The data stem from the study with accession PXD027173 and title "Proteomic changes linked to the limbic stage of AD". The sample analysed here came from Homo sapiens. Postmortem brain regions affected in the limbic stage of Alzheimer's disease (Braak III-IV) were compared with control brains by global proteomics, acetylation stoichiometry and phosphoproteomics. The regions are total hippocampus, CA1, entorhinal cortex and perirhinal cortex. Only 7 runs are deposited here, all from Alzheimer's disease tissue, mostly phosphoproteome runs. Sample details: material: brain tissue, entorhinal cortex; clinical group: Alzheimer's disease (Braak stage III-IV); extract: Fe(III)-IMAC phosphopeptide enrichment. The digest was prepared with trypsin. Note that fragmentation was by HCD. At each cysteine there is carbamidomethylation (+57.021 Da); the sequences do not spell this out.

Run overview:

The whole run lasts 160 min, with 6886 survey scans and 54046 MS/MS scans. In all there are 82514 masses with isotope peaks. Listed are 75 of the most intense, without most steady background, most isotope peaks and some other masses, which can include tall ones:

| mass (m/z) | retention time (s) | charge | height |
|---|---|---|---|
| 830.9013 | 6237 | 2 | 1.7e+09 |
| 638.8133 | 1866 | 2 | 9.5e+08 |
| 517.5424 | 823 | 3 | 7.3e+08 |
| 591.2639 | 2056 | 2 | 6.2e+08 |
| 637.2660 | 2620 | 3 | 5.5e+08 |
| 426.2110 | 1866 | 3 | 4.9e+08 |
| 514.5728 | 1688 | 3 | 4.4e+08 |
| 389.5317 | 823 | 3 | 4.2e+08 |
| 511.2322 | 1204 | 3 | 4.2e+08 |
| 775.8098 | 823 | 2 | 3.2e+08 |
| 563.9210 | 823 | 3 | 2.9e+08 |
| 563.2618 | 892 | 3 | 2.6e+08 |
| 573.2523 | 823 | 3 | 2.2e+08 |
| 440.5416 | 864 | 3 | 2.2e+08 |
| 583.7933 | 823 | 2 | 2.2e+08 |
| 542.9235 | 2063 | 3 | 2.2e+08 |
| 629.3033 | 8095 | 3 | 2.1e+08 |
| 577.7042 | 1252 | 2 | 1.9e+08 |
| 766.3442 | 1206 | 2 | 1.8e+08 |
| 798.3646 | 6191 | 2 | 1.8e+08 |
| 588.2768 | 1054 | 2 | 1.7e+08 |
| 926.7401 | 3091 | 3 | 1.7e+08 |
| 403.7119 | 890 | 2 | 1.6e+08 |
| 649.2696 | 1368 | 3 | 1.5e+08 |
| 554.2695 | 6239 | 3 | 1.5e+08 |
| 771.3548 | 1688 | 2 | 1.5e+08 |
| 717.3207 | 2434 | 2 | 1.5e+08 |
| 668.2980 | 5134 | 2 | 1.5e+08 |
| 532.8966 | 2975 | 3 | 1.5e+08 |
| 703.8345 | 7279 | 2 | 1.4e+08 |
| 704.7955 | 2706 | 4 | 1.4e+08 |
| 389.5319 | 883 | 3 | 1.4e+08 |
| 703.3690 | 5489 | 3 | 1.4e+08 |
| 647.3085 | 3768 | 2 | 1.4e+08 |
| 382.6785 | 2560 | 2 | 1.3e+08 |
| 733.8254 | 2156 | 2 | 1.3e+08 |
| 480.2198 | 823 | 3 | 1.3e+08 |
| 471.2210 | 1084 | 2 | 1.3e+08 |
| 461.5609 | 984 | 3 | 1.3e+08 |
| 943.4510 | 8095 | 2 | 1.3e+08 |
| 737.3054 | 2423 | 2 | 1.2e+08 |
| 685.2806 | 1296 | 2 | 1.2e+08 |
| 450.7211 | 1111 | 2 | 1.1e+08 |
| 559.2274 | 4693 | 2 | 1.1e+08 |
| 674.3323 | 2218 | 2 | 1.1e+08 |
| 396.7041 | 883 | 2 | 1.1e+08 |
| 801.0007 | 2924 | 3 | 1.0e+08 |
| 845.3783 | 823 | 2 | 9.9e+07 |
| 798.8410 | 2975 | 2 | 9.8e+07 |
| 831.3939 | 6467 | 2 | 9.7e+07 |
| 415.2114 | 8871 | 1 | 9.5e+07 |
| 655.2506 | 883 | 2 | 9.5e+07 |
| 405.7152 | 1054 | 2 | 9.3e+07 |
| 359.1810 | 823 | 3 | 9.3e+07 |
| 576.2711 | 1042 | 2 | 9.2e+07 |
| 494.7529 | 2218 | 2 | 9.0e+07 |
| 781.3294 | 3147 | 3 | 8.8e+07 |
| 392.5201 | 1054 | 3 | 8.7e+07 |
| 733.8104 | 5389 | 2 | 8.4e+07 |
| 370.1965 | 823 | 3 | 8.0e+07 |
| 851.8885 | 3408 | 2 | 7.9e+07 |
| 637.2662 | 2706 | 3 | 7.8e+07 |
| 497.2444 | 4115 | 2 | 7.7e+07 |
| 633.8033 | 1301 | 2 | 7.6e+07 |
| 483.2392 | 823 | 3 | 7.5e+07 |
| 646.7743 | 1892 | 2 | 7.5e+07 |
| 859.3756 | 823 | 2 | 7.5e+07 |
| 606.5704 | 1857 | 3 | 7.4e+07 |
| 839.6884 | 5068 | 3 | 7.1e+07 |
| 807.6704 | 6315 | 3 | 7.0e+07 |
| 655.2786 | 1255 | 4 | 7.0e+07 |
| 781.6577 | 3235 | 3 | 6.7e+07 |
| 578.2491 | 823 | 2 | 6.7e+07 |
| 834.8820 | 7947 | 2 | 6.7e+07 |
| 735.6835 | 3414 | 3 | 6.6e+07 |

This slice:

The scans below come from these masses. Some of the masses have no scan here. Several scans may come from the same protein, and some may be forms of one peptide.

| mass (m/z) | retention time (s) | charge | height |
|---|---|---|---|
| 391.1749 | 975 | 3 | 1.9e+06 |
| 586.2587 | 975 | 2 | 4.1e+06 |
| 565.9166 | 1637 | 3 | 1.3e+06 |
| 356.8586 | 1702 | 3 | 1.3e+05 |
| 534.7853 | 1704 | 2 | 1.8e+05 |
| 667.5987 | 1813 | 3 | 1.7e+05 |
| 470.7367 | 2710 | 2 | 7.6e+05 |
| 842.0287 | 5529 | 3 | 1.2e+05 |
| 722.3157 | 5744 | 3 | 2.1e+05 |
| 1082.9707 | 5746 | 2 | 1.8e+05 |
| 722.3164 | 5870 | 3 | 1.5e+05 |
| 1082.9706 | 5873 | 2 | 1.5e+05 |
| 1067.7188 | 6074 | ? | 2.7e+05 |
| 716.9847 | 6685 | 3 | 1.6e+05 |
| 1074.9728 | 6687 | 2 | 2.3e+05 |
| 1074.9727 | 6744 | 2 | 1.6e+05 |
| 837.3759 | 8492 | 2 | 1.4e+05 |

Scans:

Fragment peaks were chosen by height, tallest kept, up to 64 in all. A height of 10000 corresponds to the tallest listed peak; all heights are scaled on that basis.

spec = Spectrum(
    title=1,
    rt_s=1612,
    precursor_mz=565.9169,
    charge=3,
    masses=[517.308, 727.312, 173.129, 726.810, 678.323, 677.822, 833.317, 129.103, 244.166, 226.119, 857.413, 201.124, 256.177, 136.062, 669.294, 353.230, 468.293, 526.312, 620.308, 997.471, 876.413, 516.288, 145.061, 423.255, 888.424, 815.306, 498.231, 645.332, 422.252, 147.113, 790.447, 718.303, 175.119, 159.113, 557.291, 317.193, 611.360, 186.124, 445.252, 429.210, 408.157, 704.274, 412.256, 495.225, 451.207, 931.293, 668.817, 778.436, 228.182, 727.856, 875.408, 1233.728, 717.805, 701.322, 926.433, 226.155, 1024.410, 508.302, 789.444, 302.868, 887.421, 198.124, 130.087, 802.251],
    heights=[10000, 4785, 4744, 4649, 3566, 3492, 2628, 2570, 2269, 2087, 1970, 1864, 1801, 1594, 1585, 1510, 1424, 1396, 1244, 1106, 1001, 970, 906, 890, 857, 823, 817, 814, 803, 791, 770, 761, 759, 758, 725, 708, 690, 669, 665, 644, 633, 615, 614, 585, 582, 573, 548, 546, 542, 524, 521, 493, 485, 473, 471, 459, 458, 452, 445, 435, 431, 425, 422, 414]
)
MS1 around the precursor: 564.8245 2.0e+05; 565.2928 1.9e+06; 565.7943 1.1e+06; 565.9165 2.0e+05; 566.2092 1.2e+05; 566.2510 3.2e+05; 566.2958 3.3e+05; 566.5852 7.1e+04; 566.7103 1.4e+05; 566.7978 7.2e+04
Fragment annotation: 175.119 [y1 +R], 317.193 [y3 +AA], 445.252 [y4 +Q], 516.288 [y5 +A], 645.332 [y6 +E], 857.413 [y8 +PD], 429.210 [y8^2], 1024.410 [y9 +S[Phospho]], 669.294 [y13^2], 726.810 [y14^2 +N[Deamidated]], 145.061 [b2 +GS], 926.433 [y9-98], 997.471 [y10-98], 620.308 [y13-98^2], 677.822 [y14-98^2], 717.805 [y14-18^2], 718.303 [y14-17^2], 226.119 [b3-18], 678.323 [y14-98^2 M+1], 727.312 [y14^2 M+1]
Peptide call: GSVN[Deamidated]GGKAS[Phospho]PDEAQAAR - probable, 90%
From: Disks large-associated protein 1 (DLGAP1, O14490)

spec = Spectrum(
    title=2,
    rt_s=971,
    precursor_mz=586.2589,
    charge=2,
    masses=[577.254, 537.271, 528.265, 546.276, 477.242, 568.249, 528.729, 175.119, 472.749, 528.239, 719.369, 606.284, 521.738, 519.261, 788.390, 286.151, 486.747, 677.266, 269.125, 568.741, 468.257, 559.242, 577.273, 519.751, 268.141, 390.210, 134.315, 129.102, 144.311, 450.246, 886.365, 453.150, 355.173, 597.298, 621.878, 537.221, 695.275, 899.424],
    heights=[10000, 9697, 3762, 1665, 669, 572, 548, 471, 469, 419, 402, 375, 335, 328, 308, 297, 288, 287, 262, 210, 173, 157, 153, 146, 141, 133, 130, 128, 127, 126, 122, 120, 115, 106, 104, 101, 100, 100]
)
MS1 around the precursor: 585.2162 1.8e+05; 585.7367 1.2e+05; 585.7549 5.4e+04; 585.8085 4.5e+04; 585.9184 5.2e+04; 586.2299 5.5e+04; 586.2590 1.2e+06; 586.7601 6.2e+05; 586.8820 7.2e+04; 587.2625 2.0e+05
Fragment annotation: 175.119 [y1 +R], 390.210 [y3 +SQ], 477.242 [y4 +S], 606.284 [y5 +E], 719.369 [y6 +L], 886.365 [y7 +S[Phospho]], 521.738 [y8^2 +R], 286.151 [b2 +ER], 453.150 [b3 +S[Phospho]], 695.275 [b5 +LE], 788.390 [y7-98], 472.749 [y8-98^2], 268.141 [b2-18], 269.125 [b2-17], 355.173 [b3-98], 468.257 [b4-98], 597.298 [b5-98], 677.266 [b5-18], 899.424 [b8-98], 537.271 [precursor-98^2], 577.254 [precursor-18^2]
Peptide call: ERS[Phospho]LESSQR - secure, 99%
From: Disks large-associated protein 1 (DLGAP1, O14490)

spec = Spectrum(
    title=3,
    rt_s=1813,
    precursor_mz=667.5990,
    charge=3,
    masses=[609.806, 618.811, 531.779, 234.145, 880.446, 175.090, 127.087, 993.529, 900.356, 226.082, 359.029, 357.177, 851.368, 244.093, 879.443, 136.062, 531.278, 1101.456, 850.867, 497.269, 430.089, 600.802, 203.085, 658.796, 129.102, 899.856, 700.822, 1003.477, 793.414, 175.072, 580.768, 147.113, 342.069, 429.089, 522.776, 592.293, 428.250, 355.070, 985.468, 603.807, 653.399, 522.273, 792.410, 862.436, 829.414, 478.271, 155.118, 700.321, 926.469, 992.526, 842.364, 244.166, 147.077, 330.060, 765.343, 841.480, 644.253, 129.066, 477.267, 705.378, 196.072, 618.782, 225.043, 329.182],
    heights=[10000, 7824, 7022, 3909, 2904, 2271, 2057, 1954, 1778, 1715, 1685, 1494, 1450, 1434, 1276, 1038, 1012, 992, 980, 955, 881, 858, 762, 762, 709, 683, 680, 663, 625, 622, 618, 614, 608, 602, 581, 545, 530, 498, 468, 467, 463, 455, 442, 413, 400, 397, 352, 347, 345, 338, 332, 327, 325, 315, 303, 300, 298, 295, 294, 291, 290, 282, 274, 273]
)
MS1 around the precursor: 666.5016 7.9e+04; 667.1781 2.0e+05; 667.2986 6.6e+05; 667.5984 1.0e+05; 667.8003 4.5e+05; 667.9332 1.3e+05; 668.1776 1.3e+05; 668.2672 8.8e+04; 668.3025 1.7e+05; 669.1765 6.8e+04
Fragment annotation: 147.113 [y1 +K], 244.166 [y2 +P], 428.250 [y4 +PS], 653.399 [y6 +PK], 841.480 [y8 +TS], 522.273 [y10^2 +SD], 899.856 [y17^2], 203.085 [b2 +AM], 129.102 [y1-18], 700.321 [y14-98^2], 850.867 [y17-98^2], 175.090 [a2], 522.776 [y10^2 M+1], 851.368 [y17-98^2 M+1]
Peptide call: AMGDEDS[Phospho]GDSDTSPKPSPK - favoured, 75% or AMGDEDSGDS[Phospho]DTSPKPSPK - outside chance, 10%
From: Disks large-associated protein 1 (DLGAP1, O14490)

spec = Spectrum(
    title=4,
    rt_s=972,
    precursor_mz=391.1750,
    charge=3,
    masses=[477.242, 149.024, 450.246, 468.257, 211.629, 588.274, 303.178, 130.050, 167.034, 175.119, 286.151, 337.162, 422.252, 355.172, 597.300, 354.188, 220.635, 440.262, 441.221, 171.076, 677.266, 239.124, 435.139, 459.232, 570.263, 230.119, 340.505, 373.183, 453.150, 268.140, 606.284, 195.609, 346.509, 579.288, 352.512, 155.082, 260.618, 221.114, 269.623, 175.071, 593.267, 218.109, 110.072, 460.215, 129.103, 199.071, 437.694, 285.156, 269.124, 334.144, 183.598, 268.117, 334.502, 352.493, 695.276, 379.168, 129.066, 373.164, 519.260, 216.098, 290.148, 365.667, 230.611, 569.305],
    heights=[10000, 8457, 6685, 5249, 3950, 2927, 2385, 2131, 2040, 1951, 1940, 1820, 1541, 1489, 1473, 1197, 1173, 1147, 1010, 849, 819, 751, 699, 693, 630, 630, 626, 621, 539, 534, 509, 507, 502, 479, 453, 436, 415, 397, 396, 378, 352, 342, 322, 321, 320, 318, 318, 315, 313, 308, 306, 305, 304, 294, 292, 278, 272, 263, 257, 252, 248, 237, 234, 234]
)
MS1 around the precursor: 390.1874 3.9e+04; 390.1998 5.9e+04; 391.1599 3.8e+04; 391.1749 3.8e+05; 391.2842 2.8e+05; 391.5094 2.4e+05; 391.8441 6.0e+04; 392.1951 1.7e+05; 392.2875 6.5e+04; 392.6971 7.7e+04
Same neutral mass as scan 2, in a different charge state and at about the same time. Shared peaks include that scan's b2, b3, b5, y1, y4 and y5.
Fragment annotation: 175.119 [y1 +R], 303.178 [y2 +Q], 195.609 [y3^2 +S], 477.242 [y4 +S], 239.124 [y4^2], 606.284 [y5 +E], 286.151 [b2 +ER], 453.150 [b3 +S[Phospho]], 695.276 [b5 +LE], 373.183 [y3-17], 459.232 [y4-18], 460.215 [y4-17], 230.119 [y4-18^2], 230.611 [y4-17^2], 588.274 [y5-18], 268.140 [b2-18], 269.124 [b2-17], 355.172 [b3-98], 435.139 [b3-18], 468.257 [b4-98], 597.300 [b5-98], 677.266 [b5-18], 175.071 [internal SS], 216.098 [internal SQ]
Peptide call: ERS[Phospho]LESSQR - secure, 99%
From: Disks large-associated protein 1 (DLGAP1, O14490)

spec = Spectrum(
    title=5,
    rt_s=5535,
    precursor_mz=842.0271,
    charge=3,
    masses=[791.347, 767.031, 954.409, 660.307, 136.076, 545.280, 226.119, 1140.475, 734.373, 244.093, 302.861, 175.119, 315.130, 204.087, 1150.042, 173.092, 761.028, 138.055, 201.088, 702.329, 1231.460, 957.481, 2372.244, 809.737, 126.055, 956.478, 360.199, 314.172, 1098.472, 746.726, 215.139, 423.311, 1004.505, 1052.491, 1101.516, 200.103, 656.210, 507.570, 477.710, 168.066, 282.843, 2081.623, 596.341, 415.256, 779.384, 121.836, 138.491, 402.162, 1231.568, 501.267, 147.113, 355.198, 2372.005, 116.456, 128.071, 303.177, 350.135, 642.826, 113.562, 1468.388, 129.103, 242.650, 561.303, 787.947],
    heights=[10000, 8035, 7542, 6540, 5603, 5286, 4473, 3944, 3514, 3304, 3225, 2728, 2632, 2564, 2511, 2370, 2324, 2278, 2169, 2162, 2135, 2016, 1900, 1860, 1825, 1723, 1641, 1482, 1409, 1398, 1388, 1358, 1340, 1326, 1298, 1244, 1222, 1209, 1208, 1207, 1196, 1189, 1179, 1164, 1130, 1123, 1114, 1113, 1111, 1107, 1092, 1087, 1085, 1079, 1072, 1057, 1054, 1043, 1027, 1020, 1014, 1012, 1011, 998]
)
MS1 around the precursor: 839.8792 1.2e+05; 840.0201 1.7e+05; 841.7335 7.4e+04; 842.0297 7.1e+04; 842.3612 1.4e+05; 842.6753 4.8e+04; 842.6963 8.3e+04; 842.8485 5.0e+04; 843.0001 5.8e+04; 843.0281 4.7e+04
Fragment annotation: 175.119 [y1 +R], 303.177 [y2 +Q], 360.199 [y3 +G], 545.280 [y5 +GQ], 660.307 [y6 +D], 791.347 [y7 +M], 954.409 [y8 +Y], 477.710 [y8^2], 1140.475 [y10 +DA], 415.256 [b4], 1098.472 [b10], 596.341 [b6-18], 315.130 [internal AQD], 350.135 [internal DAY], 402.162 [internal SAQD], 136.076 [Imm-Y]
Peptide call: ISITAQS[Phospho]STESAQDAYMDGQGQR - outside chance, 25% or ISITAQSS[Phospho]TESAQDAYMDGQGQR - outside chance, 20% or ISITAQSSTES[Phospho]AQDAYMDGQGQR - outside chance, 15% or IS[Phospho]ITAQSSTESAQDAYMDGQGQR - outside chance, 10%
From: Disks large-associated protein 1 (DLGAP1, O14490), if the peptide is right

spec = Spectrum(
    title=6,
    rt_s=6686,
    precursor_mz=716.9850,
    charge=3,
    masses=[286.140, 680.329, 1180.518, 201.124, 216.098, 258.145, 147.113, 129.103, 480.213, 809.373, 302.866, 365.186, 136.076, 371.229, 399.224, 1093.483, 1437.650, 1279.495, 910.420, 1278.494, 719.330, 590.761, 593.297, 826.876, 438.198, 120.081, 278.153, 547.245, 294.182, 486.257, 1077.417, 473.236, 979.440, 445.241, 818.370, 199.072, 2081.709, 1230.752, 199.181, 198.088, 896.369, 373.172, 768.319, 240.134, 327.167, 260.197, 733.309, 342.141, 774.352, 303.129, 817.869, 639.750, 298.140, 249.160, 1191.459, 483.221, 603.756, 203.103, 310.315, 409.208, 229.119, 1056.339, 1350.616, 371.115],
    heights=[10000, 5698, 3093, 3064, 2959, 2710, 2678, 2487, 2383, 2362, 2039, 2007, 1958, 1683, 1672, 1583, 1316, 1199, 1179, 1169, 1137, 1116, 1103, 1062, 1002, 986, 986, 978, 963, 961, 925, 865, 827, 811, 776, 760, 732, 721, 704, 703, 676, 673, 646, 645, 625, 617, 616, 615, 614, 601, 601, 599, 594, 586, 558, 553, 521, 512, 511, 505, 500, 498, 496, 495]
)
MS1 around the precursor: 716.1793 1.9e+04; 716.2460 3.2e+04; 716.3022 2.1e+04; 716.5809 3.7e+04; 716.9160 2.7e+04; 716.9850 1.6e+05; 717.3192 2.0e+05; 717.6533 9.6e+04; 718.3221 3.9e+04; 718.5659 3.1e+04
Fragment annotation: 147.113 [y1 +K], 278.153 [y2 +M], 365.186 [y3 +S], 480.213 [y4 +D], 593.297 [y5 +L], 680.329 [y6 +S], 809.373 [y7 +E], 910.420 [y8 +T], 1077.417 [y9 +S[Phospho]], 1191.459 [y10 +N], 1278.494 [y11 +S], 639.750 [y11^2], 768.319 [y14^2 +SGL], 286.140 [b3 +GDI], 399.224 [b4 +I], 486.257 [b5 +S], 129.103 [y1-18], 979.440 [y9-98], 1093.483 [y10-98], 547.245 [y10-98^2], 1180.518 [y11-98], 590.761 [y11-98^2], 1350.616 [y13-98], 1437.650 [y14-98], 719.330 [y14-98^2], 826.876 [y16-98^2], 258.145 [a3], 371.229 [a4], 198.088 [internal SQ-18], 201.124 [internal IS], 216.098 [internal SQ], 229.119 [internal DI], 303.129 [internal SQS], 1279.495 [y11 M+1]
Peptide call: GDIISQSGLSNS[Phospho]TESLDSMK - secure, 99%
From: Disks large-associated protein 1 (DLGAP1, O14490)

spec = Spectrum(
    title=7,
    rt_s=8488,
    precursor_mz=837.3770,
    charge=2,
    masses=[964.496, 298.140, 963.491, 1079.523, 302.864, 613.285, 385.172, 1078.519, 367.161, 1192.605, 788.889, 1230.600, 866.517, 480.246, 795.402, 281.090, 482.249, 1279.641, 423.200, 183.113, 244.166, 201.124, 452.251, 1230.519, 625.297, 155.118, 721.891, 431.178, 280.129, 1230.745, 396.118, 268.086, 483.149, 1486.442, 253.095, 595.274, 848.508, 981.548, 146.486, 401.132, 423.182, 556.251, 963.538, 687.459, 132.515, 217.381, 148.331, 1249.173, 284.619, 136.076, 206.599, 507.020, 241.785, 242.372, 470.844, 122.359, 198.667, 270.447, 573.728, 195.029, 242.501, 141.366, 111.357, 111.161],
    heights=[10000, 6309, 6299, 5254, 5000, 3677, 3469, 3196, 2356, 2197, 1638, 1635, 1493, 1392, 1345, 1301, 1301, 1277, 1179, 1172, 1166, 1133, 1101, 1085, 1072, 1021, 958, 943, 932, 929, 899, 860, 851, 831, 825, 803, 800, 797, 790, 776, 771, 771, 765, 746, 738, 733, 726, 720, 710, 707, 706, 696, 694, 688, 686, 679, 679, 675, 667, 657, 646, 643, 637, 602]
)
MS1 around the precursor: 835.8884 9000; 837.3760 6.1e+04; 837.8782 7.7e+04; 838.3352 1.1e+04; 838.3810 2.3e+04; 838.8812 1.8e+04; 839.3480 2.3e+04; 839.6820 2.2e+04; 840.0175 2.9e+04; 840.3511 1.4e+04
Fragment annotation: 244.166 [y2 +PK], 625.297 [y5 +LTS[Phospho]], 795.402 [y7 +GL], 963.491 [y9 +PA], 482.249 [y9^2], 1078.519 [y10 +D], 281.090 [b2 +S[Phospho]L], 396.118 [b3 +D], 483.149 [b4 +S], 183.113 [b2-98], 298.140 [b3-98], 385.172 [b4-98], 613.285 [b6-98], 253.095 [a2], 431.178 [internal DSLD]
Peptide call: S[Phospho]LDSLDPAGLLTS[Phospho]PK - probable, 95% or S[Phospho]LDSLDPAGLLT[Phospho]SPK - outside chance, 5%
From: Disks large-associated protein 1 (DLGAP1, O14490)

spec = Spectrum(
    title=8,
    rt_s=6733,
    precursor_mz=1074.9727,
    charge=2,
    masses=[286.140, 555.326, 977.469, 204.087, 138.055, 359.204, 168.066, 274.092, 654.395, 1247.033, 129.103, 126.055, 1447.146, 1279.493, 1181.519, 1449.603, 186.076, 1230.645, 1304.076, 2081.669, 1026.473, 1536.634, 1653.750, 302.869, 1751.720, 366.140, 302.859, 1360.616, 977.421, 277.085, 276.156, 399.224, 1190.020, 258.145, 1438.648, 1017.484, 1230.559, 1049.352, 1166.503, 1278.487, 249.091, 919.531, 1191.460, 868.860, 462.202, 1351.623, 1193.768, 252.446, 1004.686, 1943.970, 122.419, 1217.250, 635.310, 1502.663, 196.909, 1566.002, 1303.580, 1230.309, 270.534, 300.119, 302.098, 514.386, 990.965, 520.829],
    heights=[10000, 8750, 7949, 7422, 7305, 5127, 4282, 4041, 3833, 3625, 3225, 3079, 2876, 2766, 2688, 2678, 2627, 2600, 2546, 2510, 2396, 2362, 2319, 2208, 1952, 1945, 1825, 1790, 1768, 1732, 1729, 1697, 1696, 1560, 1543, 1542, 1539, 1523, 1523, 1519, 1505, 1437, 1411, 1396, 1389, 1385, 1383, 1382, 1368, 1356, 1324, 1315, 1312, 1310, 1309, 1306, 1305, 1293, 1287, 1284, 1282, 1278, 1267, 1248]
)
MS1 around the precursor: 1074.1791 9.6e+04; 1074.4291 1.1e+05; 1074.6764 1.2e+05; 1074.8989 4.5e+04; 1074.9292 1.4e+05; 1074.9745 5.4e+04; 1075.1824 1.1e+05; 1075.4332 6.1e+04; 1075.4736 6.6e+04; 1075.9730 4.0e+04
Same neutral mass as scan 6, at another charge. A modification may sit on another residue here, which would move the fragments between the two sites. Shared peaks include that scan's b3, b4, y10 and y11.
Fragment annotation: 1191.460 [y10], 1278.487 [y11 +S], 286.140 [b3 +GDI], 399.224 [b4 +I], 129.103 [y1-18], 462.202 [y4-98], 258.145 [a3]
Peptide call: GDIISQSGLSNSTESLDS[Phospho]MK - favoured, 70% or GDIISQSGLSNSTES[Phospho]LDSMK - outside chance, 15%
From: Disks large-associated protein 1 (DLGAP1, O14490)

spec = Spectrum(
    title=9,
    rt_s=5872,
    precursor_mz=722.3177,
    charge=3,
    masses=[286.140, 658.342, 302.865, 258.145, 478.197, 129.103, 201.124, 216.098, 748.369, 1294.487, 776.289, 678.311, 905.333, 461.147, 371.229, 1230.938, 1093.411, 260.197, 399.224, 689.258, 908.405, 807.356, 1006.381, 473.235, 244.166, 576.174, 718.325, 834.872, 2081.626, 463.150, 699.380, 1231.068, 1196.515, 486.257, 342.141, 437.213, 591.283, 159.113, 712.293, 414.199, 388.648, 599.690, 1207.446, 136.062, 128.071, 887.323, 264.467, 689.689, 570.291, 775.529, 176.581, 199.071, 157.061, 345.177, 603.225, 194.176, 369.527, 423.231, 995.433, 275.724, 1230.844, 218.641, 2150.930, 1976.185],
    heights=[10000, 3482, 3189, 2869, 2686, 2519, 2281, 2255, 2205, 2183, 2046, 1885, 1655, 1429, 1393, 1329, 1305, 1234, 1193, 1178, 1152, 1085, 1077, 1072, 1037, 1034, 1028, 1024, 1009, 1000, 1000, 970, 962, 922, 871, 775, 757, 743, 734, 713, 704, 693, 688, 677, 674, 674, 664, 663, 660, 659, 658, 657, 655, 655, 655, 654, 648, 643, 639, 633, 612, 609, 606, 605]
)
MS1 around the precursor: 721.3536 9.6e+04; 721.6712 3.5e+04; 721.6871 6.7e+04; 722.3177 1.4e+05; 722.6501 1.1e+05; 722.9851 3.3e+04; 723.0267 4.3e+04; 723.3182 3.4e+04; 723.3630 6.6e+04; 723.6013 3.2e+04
Relative to scan 6, the neutral mass is about 16.00 Da heavier. The peaks in common include scan 6's b3, b4 and b5. Moved by the same mass: scan 6's y9 to 1093.411, y10 to 1207.446, y11 to 1294.487.
Fragment annotation: 461.147 [y3 +S[Phospho]M[Oxidation]K], 576.174 [y4 +D], 689.258 [y5 +L], 776.289 [y6 +S], 388.648 [y6^2], 905.333 [y7 +E], 1006.381 [y8 +T], 1093.411 [y9 +S], 1207.446 [y10 +N], 1294.487 [y11 +S], 286.140 [b3 +GDI], 399.224 [b4 +I], 486.257 [b5 +S], 129.103 [y1-18], 478.197 [y4-98], 591.283 [y5-98], 678.311 [y6-98], 712.293 [y6-64], 807.356 [y7-98], 887.323 [y7-18], 908.405 [y8-98], 995.433 [y9-98], 1196.515 [y11-98], 834.872 [y16-98^2], 258.145 [a3], 371.229 [a4], 201.124 [internal IS], 216.098 [internal SQ], 345.177 [internal SGLS]
Peptide call: GDIISQSGLSNSTESLDS[Phospho]M[Oxidation]K - secure, 99%
From: Disks large-associated protein 1 (DLGAP1, O14490)

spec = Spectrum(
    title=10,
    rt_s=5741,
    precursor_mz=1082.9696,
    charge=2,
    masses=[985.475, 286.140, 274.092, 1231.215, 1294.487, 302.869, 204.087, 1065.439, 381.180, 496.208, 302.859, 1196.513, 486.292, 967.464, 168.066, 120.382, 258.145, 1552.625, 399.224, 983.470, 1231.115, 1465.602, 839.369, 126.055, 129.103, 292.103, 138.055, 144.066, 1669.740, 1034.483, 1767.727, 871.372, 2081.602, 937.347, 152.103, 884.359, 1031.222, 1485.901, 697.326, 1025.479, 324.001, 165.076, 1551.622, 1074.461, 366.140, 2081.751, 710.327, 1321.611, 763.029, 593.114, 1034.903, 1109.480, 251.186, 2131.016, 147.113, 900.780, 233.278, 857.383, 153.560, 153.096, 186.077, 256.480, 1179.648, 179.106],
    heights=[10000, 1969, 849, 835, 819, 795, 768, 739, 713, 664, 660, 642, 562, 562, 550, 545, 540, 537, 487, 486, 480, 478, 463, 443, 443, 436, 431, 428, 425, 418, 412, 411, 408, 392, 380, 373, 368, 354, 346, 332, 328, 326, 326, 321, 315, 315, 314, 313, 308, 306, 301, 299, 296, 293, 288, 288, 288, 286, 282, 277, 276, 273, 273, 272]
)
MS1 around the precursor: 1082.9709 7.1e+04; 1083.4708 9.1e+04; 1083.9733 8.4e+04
Fragment annotation: 147.113 [y1 +K], 381.180 [y3 +SM[Oxidation]], 496.208 [y4 +D], 1294.487 [y11], 1551.622 [y14 +SGL], 286.140 [b3 +GDI], 399.224 [b4 +I], 1669.740 [b16], 129.103 [y1-18], 1109.480 [y10-98], 1196.513 [y11-98], 1767.727 [b17-17], 258.145 [a3], 1074.461 [precursor-17^2], 1552.625 [y14 M+1]
Peptide call: GDIISQSGLSNSTES[Phospho]LDSM[Oxidation]K - uncertain, 45% or GDIISQSGLSNS[Phospho]TESLDSM[Oxidation]K - outside chance, 20% or GDIISQSGLSNST[Phospho]ESLDSM[Oxidation]K - outside chance, 15%
From: Disks large-associated protein 1 (DLGAP1, O14490)

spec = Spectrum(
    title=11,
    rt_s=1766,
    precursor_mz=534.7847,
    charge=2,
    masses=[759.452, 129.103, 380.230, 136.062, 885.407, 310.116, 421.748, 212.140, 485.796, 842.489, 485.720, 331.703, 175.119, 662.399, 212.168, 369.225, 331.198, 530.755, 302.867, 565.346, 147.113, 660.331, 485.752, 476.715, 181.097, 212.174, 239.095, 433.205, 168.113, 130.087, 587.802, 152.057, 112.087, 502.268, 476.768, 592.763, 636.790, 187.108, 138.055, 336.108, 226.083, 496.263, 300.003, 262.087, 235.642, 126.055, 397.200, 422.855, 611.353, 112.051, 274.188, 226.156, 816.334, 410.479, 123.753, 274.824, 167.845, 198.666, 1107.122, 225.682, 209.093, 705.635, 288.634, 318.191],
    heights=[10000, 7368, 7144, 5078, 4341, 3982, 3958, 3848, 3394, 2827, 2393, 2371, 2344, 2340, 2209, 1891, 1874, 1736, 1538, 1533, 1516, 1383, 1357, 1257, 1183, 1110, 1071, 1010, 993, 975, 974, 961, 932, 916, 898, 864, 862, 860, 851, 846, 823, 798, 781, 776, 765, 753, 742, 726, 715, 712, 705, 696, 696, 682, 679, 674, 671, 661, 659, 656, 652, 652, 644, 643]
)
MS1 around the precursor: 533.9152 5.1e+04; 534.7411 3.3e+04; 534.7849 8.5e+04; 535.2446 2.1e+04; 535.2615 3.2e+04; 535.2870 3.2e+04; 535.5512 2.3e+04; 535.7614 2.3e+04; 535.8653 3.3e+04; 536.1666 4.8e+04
Fragment annotation: 175.119 [y1 +R], 369.225 [y3 +PP], 565.346 [y5 +PV], 662.399 [y6 +P], 331.703 [y6^2], 759.452 [y7 +P], 380.230 [y7^2], 310.116 [b2 +KT[Phospho]], 842.489 [y8-98], 421.748 [y8-98^2], 212.140 [b2-98], 485.796 [precursor-98^2], 112.087 [Imm-R-17]
Peptide call: KT[Phospho]PPPVPPR - secure, 99%
From: Disks large-associated protein 1 (DLGAP1, O14490) (or a close relative)

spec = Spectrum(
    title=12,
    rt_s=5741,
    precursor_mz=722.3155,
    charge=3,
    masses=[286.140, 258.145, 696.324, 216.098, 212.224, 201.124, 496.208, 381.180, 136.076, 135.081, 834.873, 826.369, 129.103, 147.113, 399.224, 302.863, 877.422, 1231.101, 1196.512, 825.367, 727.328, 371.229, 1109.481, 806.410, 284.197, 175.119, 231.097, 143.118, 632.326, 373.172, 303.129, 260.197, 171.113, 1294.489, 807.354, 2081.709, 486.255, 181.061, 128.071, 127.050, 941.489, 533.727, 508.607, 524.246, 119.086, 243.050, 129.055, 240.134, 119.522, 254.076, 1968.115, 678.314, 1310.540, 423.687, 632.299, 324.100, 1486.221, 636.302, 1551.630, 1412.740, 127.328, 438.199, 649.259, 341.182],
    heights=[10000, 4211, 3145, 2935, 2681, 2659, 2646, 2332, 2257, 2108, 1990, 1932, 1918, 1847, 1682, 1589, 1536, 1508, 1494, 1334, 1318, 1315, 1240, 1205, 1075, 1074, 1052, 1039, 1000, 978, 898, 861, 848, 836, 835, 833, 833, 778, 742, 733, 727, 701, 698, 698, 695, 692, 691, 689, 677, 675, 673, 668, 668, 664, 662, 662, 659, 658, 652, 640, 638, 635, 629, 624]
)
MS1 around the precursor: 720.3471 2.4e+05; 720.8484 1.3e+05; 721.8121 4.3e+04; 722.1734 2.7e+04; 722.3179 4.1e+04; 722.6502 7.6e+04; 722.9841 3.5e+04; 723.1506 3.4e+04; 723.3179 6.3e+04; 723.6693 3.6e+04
Same precursor as scan 9, but 2 min earlier. A modification may sit on another residue here, which would move the fragments between the two sites. The peaks in common include scan 9's b3, b4, b5 and y11.
Fragment annotation: 147.113 [y1 +K], 381.180 [y3 +SM[Oxidation]], 496.208 [y4 +D], 696.324 [y6 +SL], 825.367 [y7 +E], 1294.489 [y11], 1551.630 [y14 +SGL], 286.140 [b3 +GDI], 399.224 [b4 +I], 486.255 [b5 +S], 129.103 [y1-18], 632.326 [y6-64], 678.314 [y6-18], 807.354 [y7-18], 1109.481 [y10-98], 1196.512 [y11-98], 727.328 [y14-98^2], 834.873 [y16-98^2], 258.145 [a3], 371.229 [a4], 143.118 [internal GL-28], 171.113 [internal GL], 201.124 [internal IS], 216.098 [internal SQ], 231.097 [internal TE], 303.129 [internal SQS]
Peptide call: GDIISQSGLSNS[Phospho]TESLDSM[Oxidation]K - favoured, 75% or GDIISQSGLSNST[Phospho]ESLDSM[Oxidation]K - outside chance, 10% or GDIISQSGLS[Phospho]NSTESLDSM[Oxidation]K - outside chance, 10%
From: Disks large-associated protein 1 (DLGAP1, O14490)

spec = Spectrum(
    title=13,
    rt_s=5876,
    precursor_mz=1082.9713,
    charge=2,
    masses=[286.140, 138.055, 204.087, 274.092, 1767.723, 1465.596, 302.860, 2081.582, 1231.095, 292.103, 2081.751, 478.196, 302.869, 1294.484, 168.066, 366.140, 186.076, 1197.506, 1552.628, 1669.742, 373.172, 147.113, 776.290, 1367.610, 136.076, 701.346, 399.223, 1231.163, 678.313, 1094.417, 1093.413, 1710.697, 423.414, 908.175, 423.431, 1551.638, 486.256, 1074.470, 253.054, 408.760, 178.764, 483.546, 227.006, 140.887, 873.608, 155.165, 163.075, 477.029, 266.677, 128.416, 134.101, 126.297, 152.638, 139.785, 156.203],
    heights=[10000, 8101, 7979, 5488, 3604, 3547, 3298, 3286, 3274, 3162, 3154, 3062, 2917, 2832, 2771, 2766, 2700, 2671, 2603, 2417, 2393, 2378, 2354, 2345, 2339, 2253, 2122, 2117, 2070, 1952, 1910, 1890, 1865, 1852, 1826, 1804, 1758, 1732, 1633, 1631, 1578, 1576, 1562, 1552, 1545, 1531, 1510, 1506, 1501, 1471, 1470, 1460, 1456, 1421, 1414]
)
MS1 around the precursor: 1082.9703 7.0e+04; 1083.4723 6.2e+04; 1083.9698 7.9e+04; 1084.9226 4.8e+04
Same neutral mass as scan 9, at another charge and at about the same time. Shared peaks include scan 9's b3, b4, b5, y6, y9 and y11.
Fragment annotation: 147.113 [y1 +K], 776.290 [y6], 1093.413 [y9 +STE], 1294.484 [y11 +SN], 1551.638 [y14 +SGL], 286.140 [b3 +GDI], 399.223 [b4 +I], 486.256 [b5 +S], 701.346 [b7 +QS], 478.196 [y4-98], 678.313 [y6-98], 1094.417 [y9 M+1], 1552.628 [y14 M+1]
Peptide call: GDIISQSGLSNSTESLDS[Phospho]M[Oxidation]K - probable, 95%
From: Disks large-associated protein 1 (DLGAP1, O14490)

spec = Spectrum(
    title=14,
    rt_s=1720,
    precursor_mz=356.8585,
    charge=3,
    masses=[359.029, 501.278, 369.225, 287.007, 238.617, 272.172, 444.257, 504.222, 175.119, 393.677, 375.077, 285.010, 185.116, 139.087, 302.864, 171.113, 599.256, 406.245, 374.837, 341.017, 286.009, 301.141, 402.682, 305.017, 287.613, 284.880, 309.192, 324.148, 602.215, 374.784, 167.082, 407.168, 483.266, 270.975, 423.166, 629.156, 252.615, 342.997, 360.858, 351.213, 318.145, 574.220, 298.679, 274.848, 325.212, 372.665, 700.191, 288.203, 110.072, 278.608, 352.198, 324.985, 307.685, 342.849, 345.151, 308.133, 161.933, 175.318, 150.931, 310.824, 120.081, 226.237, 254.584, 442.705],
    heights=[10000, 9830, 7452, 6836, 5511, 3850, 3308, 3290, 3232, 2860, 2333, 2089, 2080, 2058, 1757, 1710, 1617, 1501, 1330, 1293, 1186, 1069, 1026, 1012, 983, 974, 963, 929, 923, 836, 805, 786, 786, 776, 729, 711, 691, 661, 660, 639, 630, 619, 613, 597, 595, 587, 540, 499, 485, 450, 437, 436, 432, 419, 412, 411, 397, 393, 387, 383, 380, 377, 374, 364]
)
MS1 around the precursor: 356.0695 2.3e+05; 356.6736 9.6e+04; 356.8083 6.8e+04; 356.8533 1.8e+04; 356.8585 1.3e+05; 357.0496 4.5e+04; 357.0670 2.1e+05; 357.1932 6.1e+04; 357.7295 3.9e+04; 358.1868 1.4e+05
Fragment annotation: 175.119 [y1 +R], 272.172 [y2 +P], 369.225 [y3 +P], 185.116 [y3^2], 407.168 [b3 +KT[Phospho]P], 504.222 [b4 +P], 252.615 [b4^2], 301.141 [b5^2 +P], 351.213 [y3-18], 352.198 [y3-17], 309.192 [b3-98], 406.245 [b4-98]
Peptide call: KT[Phospho]PPPVPPR - secure, 99%
From: Disks large-associated protein 1 (DLGAP1, O14490) (or a close relative)

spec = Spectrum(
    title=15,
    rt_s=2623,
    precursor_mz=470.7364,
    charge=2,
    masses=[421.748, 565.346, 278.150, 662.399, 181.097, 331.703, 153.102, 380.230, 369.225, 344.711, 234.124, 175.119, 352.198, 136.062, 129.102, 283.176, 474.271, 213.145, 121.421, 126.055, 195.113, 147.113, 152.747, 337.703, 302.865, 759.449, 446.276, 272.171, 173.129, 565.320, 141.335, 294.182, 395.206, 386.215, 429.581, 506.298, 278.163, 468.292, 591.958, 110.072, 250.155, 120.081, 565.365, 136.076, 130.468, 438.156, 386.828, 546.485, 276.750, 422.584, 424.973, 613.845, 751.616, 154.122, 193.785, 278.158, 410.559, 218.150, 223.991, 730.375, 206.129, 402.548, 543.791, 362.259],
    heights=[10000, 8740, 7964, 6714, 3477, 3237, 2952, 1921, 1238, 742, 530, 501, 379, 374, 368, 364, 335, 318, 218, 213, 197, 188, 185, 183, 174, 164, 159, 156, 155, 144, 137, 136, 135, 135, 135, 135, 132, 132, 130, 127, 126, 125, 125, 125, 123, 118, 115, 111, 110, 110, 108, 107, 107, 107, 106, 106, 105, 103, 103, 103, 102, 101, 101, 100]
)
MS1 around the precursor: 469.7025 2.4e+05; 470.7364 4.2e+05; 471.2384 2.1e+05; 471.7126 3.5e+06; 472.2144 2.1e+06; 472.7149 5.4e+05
Against scan 14, the neutral mass is about 128.10 Da lighter. The peaks in common include scan 14's y1, y2 and y3.
Fragment annotation: 175.119 [y1 +R], 272.171 [y2 +P], 369.225 [y3 +P], 468.292 [y4 +V], 565.346 [y5 +P], 283.176 [y5^2], 662.399 [y6 +P], 331.703 [y6^2], 759.449 [y7 +P], 380.230 [y7^2], 352.198 [y3-17], 181.097 [b2-98], 278.150 [b3-98], 474.271 [b5-98], 421.748 [precursor-98^2], 195.113 [internal PP], 294.182 [internal PPV]
Peptide call: T[Phospho]PPPVPPR - secure, 99%
From: Disks large-associated protein 1 (DLGAP1, O14490) (or a close relative)

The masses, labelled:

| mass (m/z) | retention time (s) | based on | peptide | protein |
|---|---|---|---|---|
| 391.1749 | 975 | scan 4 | ERS[Phospho]LESSQR | DLGAP1 |
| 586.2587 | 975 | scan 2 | ERS[Phospho]LESSQR | DLGAP1 |
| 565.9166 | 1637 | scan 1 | GSVN[Deamidated]GGKAS[Phospho]PDEAQAAR | DLGAP1 |
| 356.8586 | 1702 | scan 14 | KT[Phospho]PPPVPPR | DLGAP1 (or a close relative) |
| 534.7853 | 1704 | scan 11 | KT[Phospho]PPPVPPR | DLGAP1 (or a close relative) |
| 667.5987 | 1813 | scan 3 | AMGDEDS[Phospho]GDSDTSPKPSPK (site uncertain) | DLGAP1 |
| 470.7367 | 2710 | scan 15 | T[Phospho]PPPVPPR | DLGAP1 (or a close relative) |
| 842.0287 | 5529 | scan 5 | ISITAQS[Phospho]STESAQDAYMDGQGQR (only a guess) | DLGAP1, if the peptide is right |
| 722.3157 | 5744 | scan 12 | GDIISQSGLSNS[Phospho]TESLDSM[Oxidation]K (site uncertain) | DLGAP1 |
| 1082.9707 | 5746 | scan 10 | GDIISQSGLSNSTES[Phospho]LDSM[Oxidation]K (site uncertain) | DLGAP1 |
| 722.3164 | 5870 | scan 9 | GDIISQSGLSNSTESLDS[Phospho]M[Oxidation]K | DLGAP1 |
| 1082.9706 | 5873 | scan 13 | GDIISQSGLSNSTESLDS[Phospho]M[Oxidation]K | DLGAP1 |
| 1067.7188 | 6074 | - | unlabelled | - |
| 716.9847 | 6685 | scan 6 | GDIISQSGLSNS[Phospho]TESLDSMK | DLGAP1 |
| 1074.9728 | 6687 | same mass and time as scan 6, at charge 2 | GDIISQSGLSNS[Phospho]TESLDSMK | DLGAP1 |
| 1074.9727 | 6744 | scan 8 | GDIISQSGLSNSTESLDS[Phospho]MK (site uncertain) | DLGAP1 |
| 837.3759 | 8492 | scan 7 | S[Phospho]LDSLDPAGLLTS[Phospho]PK (site uncertain) | DLGAP1 |

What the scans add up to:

- Scans 1, 2, 3, 4, 6, 7, 8, 9, 10, 11, 12, 13, 14 and 15: 7 peptides of Disks large-associated protein 1 (DLGAP1, O14490). These scans cover residues 161-177, 350-368, 419-433, 540-548, 578-597 and 930-938 of its 977 residues. 2 of the peptides could also come from a close relative. Scan 5 may belong here too.